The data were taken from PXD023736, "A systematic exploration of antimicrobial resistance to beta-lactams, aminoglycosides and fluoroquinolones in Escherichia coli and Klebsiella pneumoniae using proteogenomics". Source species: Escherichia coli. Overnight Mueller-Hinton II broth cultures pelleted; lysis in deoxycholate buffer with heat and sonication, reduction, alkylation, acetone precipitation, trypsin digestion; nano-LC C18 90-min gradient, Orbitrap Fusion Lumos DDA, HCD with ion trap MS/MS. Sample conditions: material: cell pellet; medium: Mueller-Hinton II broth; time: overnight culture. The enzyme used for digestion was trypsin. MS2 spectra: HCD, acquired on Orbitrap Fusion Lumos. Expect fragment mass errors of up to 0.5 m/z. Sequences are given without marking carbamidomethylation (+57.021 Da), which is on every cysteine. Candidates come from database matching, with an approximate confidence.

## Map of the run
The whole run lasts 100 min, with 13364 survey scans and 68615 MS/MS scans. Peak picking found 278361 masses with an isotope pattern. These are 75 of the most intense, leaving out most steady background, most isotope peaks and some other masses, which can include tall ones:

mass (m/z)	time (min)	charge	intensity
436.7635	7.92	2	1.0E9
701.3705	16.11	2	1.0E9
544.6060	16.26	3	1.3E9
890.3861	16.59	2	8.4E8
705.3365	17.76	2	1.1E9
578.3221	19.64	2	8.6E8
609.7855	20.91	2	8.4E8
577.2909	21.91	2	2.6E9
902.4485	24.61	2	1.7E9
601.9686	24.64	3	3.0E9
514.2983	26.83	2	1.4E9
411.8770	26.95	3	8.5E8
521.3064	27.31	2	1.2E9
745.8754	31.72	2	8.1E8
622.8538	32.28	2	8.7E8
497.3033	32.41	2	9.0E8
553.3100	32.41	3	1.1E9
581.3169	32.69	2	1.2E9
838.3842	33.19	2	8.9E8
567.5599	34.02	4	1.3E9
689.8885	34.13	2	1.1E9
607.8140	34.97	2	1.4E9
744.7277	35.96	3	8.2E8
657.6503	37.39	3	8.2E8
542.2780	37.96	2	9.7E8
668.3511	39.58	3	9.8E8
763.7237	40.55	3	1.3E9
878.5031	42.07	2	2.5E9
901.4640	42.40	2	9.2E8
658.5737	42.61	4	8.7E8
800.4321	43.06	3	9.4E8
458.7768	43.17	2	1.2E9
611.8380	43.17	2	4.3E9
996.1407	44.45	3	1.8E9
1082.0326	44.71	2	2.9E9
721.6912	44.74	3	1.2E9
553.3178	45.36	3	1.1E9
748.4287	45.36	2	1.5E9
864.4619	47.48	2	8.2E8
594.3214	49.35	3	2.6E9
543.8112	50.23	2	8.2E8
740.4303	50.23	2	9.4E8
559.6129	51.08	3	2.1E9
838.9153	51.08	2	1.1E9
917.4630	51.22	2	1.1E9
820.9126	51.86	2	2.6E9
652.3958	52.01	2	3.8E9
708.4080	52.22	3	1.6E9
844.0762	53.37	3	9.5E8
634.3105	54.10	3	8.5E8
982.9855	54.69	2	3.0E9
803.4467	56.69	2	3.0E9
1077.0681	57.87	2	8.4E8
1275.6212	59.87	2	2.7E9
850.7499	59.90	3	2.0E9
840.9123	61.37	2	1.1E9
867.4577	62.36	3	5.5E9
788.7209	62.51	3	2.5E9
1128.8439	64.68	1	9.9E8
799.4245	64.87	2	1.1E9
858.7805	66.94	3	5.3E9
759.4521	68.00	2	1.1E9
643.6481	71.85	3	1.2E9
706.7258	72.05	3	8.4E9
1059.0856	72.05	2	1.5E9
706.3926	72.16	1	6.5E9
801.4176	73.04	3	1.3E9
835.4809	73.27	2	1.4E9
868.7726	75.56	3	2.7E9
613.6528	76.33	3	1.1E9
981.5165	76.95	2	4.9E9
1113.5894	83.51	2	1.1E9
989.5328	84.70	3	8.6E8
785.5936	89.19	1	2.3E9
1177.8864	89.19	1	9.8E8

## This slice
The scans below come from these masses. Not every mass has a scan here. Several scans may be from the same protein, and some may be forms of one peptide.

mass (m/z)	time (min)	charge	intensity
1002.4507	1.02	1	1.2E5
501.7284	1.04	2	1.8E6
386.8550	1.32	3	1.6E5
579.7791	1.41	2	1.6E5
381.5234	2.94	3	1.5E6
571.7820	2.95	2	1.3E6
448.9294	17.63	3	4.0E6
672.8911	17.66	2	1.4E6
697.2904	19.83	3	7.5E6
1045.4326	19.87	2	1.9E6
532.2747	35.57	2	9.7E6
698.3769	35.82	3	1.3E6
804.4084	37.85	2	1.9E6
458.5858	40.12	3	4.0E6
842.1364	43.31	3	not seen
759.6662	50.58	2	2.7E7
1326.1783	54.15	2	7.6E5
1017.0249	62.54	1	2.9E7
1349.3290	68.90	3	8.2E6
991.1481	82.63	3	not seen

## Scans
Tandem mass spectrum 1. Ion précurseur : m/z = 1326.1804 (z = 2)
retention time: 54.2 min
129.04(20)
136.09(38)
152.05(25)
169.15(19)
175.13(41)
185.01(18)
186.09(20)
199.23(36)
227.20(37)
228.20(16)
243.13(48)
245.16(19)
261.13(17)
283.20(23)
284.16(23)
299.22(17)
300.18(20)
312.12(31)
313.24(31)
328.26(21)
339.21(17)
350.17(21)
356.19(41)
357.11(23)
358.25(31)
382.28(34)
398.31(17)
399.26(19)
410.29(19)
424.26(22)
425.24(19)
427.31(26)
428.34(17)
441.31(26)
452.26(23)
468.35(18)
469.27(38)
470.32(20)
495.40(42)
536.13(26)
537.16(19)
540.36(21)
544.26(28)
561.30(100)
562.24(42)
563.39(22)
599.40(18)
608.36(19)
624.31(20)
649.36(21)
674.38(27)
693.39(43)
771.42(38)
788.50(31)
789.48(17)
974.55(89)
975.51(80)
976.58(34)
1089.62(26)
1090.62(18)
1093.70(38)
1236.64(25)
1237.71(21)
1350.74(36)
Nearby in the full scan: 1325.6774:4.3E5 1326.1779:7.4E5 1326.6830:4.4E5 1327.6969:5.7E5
Likeliest peptide: LIGGQIAPDHGEILFDGENIPAMSR with an M+1 precursor
Match probability: 80%
Competing matches: LIGGQIAPDHGEILFDGEN(deam)IPAMSR 10%
Deamidation and a 13C precursor both add about 1 Da.
Assigned peaks (best match): 175.13 [y1+] | 199.23 [a2+] | 227.20 [b2+] | 245.16 [y2-NH3+] | 313.24 [a4+] | 441.31 [a5+] | 452.26 [b5-NH3+] | 469.27 [b5+] | 544.26 [y5-NH3+] | 561.30 [y5+] | 562.24 [y5+ 13C] | 674.38 [y6+] | 771.42 [y7-NH3+] | 788.50 [y7+] | 789.48 [y7+ 13C] | 974.55 [y9+] | 1089.62 [y10+] | 1090.62 [y10+ 13C] | 1236.64 [y11+] | 1237.71 [y11+ 13C]

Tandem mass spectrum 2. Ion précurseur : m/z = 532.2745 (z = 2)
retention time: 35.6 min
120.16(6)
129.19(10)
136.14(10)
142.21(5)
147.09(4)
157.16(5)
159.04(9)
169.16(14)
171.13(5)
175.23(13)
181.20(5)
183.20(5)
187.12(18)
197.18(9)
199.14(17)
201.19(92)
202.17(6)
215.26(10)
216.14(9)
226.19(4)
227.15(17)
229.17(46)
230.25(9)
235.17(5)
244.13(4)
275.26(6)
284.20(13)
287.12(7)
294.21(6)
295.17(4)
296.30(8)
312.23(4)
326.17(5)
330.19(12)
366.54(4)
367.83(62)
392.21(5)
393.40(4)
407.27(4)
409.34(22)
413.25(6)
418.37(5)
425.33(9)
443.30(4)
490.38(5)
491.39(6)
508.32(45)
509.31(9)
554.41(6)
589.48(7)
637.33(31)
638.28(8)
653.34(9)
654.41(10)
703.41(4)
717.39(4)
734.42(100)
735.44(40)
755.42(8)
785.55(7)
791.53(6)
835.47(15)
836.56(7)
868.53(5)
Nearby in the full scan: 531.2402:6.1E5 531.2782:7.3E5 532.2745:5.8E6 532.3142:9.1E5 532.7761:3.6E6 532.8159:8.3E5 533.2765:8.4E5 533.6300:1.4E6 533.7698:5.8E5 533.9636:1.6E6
Likeliest peptide: DLTPEVSFR
Match probability: 99%
Assigned peaks: 120.16 [F immonium] | 157.16 [y1-H2O+] | 175.23 [y1+] | 201.19 [a2+] | 229.17 [b2+] | 312.23 [b3-H2O+] | 330.19 [b3+] | 367.83 [y6++] | 392.21 [y3-NH3+] | 409.34 [y3+ or b4-H2O+] | 418.37 [y7++] | 490.38 [y4-H2O+] | 491.39 [y4-NH3+] | 508.32 [y4+] | 509.31 [y4+ 13C] | 637.33 [y5+] | 638.28 [y5+ 13C] | 717.39 [y6-NH3+] | 734.42 [y6+] | 735.44 [y6+ 13C] | 835.47 [y7+] | 836.56 [y7+ 13C]

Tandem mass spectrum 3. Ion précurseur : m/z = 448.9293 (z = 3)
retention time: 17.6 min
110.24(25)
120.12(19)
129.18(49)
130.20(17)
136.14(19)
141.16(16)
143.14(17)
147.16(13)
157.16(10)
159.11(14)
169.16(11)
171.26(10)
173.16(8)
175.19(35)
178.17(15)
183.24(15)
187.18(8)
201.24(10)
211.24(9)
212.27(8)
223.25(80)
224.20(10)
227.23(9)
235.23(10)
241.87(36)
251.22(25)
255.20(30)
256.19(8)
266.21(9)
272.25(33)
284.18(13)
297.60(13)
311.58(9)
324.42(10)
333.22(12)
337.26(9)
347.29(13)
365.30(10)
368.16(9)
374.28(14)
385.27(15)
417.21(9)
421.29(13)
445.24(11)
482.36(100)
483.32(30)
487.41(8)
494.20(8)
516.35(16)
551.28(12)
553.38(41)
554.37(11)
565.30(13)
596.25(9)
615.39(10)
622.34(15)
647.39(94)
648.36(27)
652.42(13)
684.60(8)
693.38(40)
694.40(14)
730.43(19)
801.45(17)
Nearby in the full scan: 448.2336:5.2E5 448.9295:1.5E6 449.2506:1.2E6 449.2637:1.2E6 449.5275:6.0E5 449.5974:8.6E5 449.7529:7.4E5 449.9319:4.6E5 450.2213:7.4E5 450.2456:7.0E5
Likeliest peptide: KHGDLAAVAPLPR
Match probability: 99%
Assigned peaks: 110.24 [H immonium] | 157.16 [y1-H2O+] | 175.19 [y1+] | 241.87 [y4++] | 255.20 [y2-NH3+] | 266.21 [b2+] | 272.25 [y2+] | 347.29 [b7++] | 385.27 [y3+] | 482.36 [y4+] | 483.32 [y4+ 13C] | 551.28 [b5+] | 553.38 [y5+] | 554.37 [y5+ 13C] | 622.34 [b6+] | 652.42 [y6+] | 693.38 [b7+] | 694.40 [b7+ 13C]

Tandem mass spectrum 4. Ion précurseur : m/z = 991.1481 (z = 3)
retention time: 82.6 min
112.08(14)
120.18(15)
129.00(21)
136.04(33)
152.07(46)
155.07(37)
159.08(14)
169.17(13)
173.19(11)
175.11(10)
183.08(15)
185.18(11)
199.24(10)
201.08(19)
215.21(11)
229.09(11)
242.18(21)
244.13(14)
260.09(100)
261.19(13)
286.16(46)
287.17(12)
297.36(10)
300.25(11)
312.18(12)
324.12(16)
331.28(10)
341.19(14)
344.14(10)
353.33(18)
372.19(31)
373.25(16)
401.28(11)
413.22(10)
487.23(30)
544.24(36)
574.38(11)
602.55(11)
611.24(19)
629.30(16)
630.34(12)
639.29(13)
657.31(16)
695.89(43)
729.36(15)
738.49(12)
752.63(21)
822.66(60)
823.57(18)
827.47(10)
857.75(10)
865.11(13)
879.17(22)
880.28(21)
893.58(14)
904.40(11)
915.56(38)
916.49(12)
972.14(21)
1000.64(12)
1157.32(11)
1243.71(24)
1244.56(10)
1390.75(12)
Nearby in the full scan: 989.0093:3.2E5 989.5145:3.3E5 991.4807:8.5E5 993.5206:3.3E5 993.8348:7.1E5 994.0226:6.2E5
Likeliest peptide: (pyro)-QFLDGIADGPVPFRYPAGDYHADLLPGS
Match probability: 90%
Assigned peaks: 112.08 [b1+] | 120.18 [F immonium] | 136.04 [Y immonium] | 260.09 [y3+] | 344.14 [a3+] | 372.19 [b3+] | 373.25 [y4+] | 487.23 [b4+] | 544.24 [b5+] | 629.30 [a6+] | 639.29 [b6-H2O+] | 657.31 [b6+] | 729.36 [y14-H2O++] | 738.49 [y14++] | 879.17 [b16++] | 1000.64 [b19++] | 1243.71 [b23++]

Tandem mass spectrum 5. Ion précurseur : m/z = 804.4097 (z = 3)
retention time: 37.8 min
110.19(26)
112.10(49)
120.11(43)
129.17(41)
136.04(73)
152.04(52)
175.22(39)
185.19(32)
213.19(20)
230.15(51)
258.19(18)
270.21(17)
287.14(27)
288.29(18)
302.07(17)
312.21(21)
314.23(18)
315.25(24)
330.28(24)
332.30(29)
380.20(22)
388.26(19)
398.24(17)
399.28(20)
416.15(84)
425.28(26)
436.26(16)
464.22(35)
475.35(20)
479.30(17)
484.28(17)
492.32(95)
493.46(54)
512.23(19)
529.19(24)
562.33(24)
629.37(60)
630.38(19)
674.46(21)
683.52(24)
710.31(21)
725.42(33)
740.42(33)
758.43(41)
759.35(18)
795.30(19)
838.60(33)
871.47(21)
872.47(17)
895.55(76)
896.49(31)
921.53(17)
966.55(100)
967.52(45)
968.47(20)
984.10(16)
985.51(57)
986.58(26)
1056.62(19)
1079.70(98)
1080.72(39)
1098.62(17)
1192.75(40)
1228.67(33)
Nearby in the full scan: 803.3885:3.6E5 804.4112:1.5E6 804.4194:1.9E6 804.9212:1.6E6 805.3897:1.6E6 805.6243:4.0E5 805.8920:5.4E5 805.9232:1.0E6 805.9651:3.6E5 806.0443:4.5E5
Likeliest peptide: SPFIHQQFAQQLNIEHPYGR with an M+1 precursor
Match probability: 95%
Assigned peaks: 110.19 [H immonium] | 120.11 [F immonium] | 136.04 [Y immonium] | 175.22 [y1+] | 185.19 [b2+] | 314.23 [b3-H2O+] | 315.25 [y5++] | 332.30 [b3+] | 436.26 [y7++] | 492.32 [y4+] | 629.37 [y5+] | 630.38 [y5+ 13C] | 710.31 [b6+] | 758.43 [y6+] | 759.35 [y6+ 13C] | 838.60 [b7+] | 871.47 [y7+] | 985.51 [y8+ or b8+] | 1056.62 [b9+] | 1098.62 [y9+]

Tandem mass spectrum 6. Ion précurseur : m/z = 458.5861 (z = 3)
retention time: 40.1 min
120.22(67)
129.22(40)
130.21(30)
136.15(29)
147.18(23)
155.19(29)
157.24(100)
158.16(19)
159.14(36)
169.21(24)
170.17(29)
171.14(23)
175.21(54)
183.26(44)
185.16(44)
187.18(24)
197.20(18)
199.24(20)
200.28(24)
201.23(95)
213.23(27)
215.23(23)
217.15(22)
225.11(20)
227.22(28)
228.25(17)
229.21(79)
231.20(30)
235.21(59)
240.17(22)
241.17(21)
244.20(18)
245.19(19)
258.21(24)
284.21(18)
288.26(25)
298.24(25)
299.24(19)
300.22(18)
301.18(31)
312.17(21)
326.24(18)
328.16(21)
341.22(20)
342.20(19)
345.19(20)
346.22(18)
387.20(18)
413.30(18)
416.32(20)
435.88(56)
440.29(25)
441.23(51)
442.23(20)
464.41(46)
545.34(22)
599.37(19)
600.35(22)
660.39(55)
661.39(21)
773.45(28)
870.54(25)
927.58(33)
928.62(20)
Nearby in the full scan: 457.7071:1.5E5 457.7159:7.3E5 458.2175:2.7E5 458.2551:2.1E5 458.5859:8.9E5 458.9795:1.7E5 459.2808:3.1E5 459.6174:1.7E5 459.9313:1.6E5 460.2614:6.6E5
Likeliest peptide: ALDFGPIDELRK
Match probability: 99%
Assigned peaks: 120.22 [F immonium] | 129.22 [y1-H2O+] | 147.18 [y1+] | 157.24 [a2+] | 185.16 [b2+] | 301.18 [b6++] | 387.20 [y6++] | 416.32 [y3+] | 435.88 [y7++] | 464.41 [y8++] | 545.34 [y4+] | 660.39 [y5+] | 661.39 [y5+ 13C] | 773.45 [y6+] | 870.54 [y7+] | 927.58 [y8+] | 928.62 [y8+ 13C]

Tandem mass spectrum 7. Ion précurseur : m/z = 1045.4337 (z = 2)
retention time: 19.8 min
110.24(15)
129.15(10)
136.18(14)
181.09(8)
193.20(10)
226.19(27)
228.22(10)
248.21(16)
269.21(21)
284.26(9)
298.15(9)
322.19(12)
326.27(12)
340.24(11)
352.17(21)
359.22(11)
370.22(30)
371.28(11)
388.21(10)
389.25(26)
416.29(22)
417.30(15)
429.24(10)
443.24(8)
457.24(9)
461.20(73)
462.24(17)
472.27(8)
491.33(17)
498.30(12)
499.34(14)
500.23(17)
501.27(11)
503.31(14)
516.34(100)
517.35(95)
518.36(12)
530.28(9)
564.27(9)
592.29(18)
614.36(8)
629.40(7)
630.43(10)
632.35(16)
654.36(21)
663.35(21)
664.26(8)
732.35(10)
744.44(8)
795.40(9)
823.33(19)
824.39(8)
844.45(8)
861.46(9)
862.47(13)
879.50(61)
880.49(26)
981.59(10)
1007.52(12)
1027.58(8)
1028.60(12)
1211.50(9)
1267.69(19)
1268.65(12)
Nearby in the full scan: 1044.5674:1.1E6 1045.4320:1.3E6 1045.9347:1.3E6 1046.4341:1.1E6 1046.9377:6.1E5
Likeliest peptide: YCHMACPYGAPQYNETK
Match probability: 99%
Assigned peaks: 110.24 [H immonium] | 129.15 [y1-H2O+] | 248.21 [y2+] | 359.22 [y3-H2O+] | 443.24 [b3-H2O+] | 461.20 [b3+] | 462.24 [b3+ 13C] | 491.33 [y4+] | 564.27 [a4+] | 592.29 [b4+] | 654.36 [y5+] | 663.35 [b5+] | 664.26 [b5+ 13C] | 795.40 [a6+] | 823.33 [b6+] | 824.39 [b6+ 13C] | 861.46 [y7-H2O+] | 862.47 [y7-NH3+] | 879.50 [y7+] | 880.49 [y7+ 13C] | 1007.52 [y9+] | 1211.50 [b10+] | 1267.69 [y11+] | 1268.65 [y11+ 13C]

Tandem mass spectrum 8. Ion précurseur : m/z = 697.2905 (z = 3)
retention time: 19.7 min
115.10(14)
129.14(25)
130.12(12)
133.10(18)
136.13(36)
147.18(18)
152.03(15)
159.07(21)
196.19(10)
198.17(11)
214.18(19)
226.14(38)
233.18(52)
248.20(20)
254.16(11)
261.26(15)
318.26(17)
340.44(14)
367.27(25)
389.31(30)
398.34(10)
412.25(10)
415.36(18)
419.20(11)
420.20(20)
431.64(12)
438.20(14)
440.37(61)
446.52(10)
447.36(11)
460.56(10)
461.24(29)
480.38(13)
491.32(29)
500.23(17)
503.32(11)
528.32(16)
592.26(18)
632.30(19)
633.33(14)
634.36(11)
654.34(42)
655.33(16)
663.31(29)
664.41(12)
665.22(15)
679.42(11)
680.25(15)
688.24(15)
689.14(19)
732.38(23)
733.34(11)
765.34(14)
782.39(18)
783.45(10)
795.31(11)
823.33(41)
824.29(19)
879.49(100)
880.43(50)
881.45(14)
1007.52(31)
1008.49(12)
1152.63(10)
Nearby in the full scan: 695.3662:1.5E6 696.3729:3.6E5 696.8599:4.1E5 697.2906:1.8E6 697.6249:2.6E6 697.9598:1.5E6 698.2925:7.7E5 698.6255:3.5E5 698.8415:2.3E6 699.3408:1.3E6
Same neutral mass as scan 7, at another charge and at about the same time. The peaks in common include scan 7's b4+, b5+, b6+, y2+, y4+, y5+, y7+ and y9+.
Likeliest peptide: YCHMACPYGAPQYNETK
Match probability: 99%
Assigned peaks: 129.14 [y1-H2O+] | 136.13 [Y immonium] | 147.18 [y1+] | 248.20 [y2+] | 412.25 [b6++] | 440.37 [y7++] | 461.24 [b3+] | 491.32 [y4+] | 592.26 [b4+] | 654.34 [y5+] | 655.33 [y5+ 13C] | 663.31 [b5+] | 664.41 [b5+ 13C] | 782.39 [y6+] | 783.45 [y6+ 13C] | 795.31 [a6+] | 823.33 [b6+] | 824.29 [b6+ 13C] | 879.49 [y7+] | 880.43 [y7+ 13C] | 1007.52 [y9+] | 1008.49 [y9+ 13C] | 1152.63 [y10-H2O+]

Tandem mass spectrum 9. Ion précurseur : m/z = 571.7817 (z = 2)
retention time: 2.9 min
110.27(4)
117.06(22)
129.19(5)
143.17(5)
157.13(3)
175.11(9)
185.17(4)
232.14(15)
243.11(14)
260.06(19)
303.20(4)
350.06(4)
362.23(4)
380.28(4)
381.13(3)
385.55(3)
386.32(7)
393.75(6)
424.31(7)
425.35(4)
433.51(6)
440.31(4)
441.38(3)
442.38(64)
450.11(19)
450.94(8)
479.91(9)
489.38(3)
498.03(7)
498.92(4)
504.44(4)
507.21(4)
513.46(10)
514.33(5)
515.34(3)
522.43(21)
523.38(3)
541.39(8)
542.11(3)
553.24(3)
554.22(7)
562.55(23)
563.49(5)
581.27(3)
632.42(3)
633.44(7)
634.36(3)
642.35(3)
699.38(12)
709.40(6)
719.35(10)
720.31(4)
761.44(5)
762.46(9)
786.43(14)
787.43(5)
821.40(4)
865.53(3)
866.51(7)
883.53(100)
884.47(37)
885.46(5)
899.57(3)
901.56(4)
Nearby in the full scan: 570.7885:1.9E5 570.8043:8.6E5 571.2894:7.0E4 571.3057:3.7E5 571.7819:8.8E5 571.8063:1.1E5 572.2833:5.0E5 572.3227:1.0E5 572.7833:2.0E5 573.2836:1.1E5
Likeliest peptide: VCPSGAMHKR
Match probability: 99%
Assigned peaks: 157.13 [y1-H2O+] | 175.11 [y1+] | 232.14 [a2+] | 243.11 [b2-NH3+] | 260.06 [b2+] | 303.20 [y2+] | 393.75 [y7++] | 440.31 [y3+] | 442.38 [y8++] | 513.46 [y9-H2O++] | 522.43 [y9++] | 562.55 [parent-H2O++] | 642.35 [y5+] | 699.38 [y6+] | 786.43 [y7+] | 787.43 [y7+ 13C] | 865.53 [y8-H2O+] | 866.51 [y8-NH3+] | 883.53 [y8+] | 884.47 [y8+ 13C]

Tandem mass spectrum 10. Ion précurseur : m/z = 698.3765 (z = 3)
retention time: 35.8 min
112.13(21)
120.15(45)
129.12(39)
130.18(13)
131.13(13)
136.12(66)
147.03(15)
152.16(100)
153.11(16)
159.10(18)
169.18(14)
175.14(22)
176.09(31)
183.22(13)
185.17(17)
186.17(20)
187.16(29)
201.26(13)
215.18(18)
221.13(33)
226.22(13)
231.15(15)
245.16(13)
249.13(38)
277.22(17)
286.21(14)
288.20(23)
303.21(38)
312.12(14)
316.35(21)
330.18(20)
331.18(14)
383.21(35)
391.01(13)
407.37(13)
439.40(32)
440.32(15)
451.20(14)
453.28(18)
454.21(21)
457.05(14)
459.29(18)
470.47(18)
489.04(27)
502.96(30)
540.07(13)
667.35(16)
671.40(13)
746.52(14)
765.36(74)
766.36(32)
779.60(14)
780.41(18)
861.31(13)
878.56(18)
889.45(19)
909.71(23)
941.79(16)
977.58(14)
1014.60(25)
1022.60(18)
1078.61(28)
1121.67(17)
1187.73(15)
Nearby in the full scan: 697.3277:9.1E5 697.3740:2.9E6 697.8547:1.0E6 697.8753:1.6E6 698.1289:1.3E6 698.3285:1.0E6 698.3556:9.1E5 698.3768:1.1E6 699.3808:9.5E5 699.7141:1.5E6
Likeliest peptide: unassigned

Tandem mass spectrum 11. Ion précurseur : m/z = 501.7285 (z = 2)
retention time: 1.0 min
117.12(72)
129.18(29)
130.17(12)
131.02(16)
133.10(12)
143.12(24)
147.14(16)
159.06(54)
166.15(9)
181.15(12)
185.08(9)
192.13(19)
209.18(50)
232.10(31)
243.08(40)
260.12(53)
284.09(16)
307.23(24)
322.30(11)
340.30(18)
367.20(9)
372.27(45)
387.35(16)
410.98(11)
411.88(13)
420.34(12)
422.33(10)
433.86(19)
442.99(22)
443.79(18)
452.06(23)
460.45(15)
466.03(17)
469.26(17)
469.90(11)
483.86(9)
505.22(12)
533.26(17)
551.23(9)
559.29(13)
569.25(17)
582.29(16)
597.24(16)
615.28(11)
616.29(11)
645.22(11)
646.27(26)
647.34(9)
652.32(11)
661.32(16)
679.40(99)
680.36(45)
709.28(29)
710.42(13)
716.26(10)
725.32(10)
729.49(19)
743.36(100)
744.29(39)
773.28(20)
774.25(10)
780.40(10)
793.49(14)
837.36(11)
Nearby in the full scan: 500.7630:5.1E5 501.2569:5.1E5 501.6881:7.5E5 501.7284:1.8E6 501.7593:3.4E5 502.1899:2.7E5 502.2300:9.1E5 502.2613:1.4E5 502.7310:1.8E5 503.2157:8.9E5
Compared with scan 9, the neutral mass is about 140.11 Da lighter. Recurring here: scan 9's b2+. Shifted by that mass, divided by the ion's charge: that scan's y6+ to 559.29 (y5+ here), y7+ to 646.27 (y6+ here), y8+ to 743.36 (y7+ here), y8++ to 372.27 (y7++ here).
Likeliest peptide: VCPSGAM(ox)HK
Match probability: 99%
Assigned peaks: 129.18 [y1-H2O+] | 147.14 [y1+] | 232.10 [a2+] | 260.12 [b2+] | 284.09 [y2+] | 372.27 [y7++] | 559.29 [y5+] | 646.27 [y6+] | 647.34 [y6+ 13C] | 743.36 [y7+] | 744.29 [y7+ 13C]

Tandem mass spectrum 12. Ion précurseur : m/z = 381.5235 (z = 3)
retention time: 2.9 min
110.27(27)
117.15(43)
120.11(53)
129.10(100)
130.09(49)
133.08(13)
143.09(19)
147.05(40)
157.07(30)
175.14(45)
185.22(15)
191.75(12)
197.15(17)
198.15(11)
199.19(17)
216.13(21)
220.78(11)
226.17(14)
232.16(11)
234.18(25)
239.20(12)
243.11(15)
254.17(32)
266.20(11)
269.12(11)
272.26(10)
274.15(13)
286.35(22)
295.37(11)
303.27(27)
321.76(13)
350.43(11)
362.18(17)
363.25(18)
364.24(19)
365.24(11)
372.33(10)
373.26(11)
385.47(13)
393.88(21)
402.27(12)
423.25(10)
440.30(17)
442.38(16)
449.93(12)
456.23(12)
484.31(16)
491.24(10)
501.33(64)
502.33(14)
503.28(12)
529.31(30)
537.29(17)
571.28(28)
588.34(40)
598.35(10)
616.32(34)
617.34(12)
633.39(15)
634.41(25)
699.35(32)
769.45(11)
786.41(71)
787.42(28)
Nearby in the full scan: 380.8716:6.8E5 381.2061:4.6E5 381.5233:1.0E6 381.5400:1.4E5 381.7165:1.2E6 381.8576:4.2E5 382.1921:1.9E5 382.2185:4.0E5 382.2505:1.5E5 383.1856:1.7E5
Same neutral mass as scan 9, at another charge and at about the same time. The peaks in common include that scan's y1+, y2+, y3+, y6+, y7+, y7++ and y8++.
Likeliest peptide: VCPSGAMHKR
Match probability: 99%
Assigned peaks: 175.14 [y1+] | 220.78 [y3++] | 232.16 [a2+] | 303.27 [y2+] | 321.76 [y5++] | 350.43 [y6++] | 393.88 [y7++] | 423.25 [y3-NH3+] | 440.30 [y3+] | 442.38 [y8++] | 501.33 [b5+] | 502.33 [b5+ 13C] | 571.28 [y4+] | 699.35 [y6+] | 786.41 [y7+] | 787.42 [y7+ 13C]

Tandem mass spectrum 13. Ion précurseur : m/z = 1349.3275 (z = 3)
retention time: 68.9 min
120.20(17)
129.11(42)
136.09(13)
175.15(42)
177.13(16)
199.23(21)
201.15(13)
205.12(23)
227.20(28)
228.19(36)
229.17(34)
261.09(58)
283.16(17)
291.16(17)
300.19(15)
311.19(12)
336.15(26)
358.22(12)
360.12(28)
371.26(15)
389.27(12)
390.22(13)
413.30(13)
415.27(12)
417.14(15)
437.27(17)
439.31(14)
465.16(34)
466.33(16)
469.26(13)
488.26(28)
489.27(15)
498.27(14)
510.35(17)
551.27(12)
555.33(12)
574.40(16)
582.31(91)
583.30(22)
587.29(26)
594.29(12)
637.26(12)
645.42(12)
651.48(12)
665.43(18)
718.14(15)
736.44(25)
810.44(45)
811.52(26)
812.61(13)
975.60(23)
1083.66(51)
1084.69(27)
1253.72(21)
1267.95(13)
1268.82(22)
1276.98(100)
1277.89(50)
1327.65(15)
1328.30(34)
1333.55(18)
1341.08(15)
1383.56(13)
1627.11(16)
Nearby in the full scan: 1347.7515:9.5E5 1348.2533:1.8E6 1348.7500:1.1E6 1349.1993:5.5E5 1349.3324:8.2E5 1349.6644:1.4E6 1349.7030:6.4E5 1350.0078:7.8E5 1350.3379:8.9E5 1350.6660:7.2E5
Likeliest peptide: no confident match

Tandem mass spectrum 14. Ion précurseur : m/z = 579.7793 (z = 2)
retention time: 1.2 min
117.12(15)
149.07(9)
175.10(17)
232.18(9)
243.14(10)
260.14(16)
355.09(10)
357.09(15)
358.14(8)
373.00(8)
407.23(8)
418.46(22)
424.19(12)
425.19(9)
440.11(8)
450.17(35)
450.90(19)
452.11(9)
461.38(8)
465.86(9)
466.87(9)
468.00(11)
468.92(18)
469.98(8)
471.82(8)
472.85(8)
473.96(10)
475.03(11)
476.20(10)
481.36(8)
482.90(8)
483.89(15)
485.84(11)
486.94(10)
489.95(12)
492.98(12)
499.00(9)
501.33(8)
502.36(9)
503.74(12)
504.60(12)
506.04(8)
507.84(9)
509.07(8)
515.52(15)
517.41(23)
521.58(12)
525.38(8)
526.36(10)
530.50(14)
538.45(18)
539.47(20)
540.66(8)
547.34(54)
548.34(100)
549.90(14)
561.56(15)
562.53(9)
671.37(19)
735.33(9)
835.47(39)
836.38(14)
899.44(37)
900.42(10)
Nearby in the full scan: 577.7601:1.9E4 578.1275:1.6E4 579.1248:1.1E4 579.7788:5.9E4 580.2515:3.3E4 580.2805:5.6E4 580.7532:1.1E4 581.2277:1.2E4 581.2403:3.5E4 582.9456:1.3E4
Relative to scan 9, this peptide measures about 16.00 Da heavier. Recurring here: scan 9's b2+, y1+ and y3+. Moved by the same mass, divided by the ion's charge: scan 9's y8+ to 899.44, y8++ to 450.17, y9++ to 530.50.
Likeliest peptide: VCPSGAM(ox)HKR
Match probability: 99%
Assigned peaks: 175.10 [y1+] | 232.18 [a2+] | 260.14 [b2+] | 357.09 [b3+] | 440.11 [y3+] | 450.17 [y8++] | 501.33 [b5+] | 530.50 [y9++] | 899.44 [y8+] | 900.42 [y8+ 13C]

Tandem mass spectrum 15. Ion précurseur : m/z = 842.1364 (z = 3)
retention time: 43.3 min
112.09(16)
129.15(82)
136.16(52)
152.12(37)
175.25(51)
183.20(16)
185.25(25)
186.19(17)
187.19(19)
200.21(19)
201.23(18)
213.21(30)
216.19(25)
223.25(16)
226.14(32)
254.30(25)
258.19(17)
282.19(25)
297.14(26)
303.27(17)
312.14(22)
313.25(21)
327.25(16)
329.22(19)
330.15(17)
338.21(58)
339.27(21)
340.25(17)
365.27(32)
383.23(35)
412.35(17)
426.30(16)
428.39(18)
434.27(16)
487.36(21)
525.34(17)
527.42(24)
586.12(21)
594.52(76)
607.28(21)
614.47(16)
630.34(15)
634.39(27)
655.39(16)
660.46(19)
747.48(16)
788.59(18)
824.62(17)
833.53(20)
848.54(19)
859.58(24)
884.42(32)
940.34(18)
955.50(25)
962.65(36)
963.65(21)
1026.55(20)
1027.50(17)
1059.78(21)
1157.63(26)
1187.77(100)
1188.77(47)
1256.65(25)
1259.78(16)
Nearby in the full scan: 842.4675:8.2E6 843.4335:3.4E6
Likeliest peptide: KLFKEPGVQHTAETVAQALTISR
Match probability: 90%
Assigned peaks: 175.25 [y1+] | 630.34 [y12++] | 660.46 [y6+] | 788.59 [y7+] | 824.62 [b15-H2O++] | 833.53 [b15++] | 859.58 [y8+] | 940.34 [y18++] | 1059.78 [y10+] | 1259.78 [y12+]

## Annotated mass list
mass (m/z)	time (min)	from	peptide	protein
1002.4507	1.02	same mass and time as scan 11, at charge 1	VCPSGAM(ox)HK	dmsB (or a close relative)
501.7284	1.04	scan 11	VCPSGAM(ox)HK	dmsB (or a close relative)
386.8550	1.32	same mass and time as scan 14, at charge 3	VCPSGAM(ox)HKR	dmsB (or a close relative)
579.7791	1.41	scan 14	VCPSGAM(ox)HKR	dmsB (or a close relative)
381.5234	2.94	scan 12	VCPSGAMHKR	dmsB (or a close relative)
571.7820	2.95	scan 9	VCPSGAMHKR	dmsB (or a close relative)
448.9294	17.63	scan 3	KHGDLAAVAPLPR	dmsB
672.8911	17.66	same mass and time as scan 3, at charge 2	KHGDLAAVAPLPR	dmsB
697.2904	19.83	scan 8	YCHMACPYGAPQYNETK	dmsB
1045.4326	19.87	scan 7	YCHMACPYGAPQYNETK	dmsB
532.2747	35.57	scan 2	DLTPEVSFR	dmsB
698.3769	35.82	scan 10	not assigned	-
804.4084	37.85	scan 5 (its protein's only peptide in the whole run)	SPFIHQQFAQQLNIEHPYGR with an M+1 precursor	aroE (rests on one peptide)
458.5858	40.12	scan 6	ALDFGPIDELRK	dmsB
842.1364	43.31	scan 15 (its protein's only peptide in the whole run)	KLFKEPGVQHTAETVAQALTISR	dpiA (rests on one peptide)
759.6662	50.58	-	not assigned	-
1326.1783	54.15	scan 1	LIGGQIAPDHGEILFDGENIPAMSR with an M+1 precursor (uncertain)	mlaF
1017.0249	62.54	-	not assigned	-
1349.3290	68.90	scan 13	not assigned	-
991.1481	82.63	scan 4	(pyro)-QFLDGIADGPVPFRYPAGDYHADLLPGS	mlaF

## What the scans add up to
- Scans 1 and 4: 2 peptides of Intermembrane phospholipid transport system ATP-binding protein MlaF (mlaF, P63388). These scans cover residues 53-77 and 242-269 of its 269 residues.
- Scans 2, 3, 6, 7, 8, 9, 11, 12 and 14: 6 peptides of Anaerobic dimethyl sulfoxide reductase chain B (dmsB, P18776). These scans cover residues 29-37, 78-87, 104-120 and 149-173 of its 205 residues. 2 of the peptides could also come from a close relative.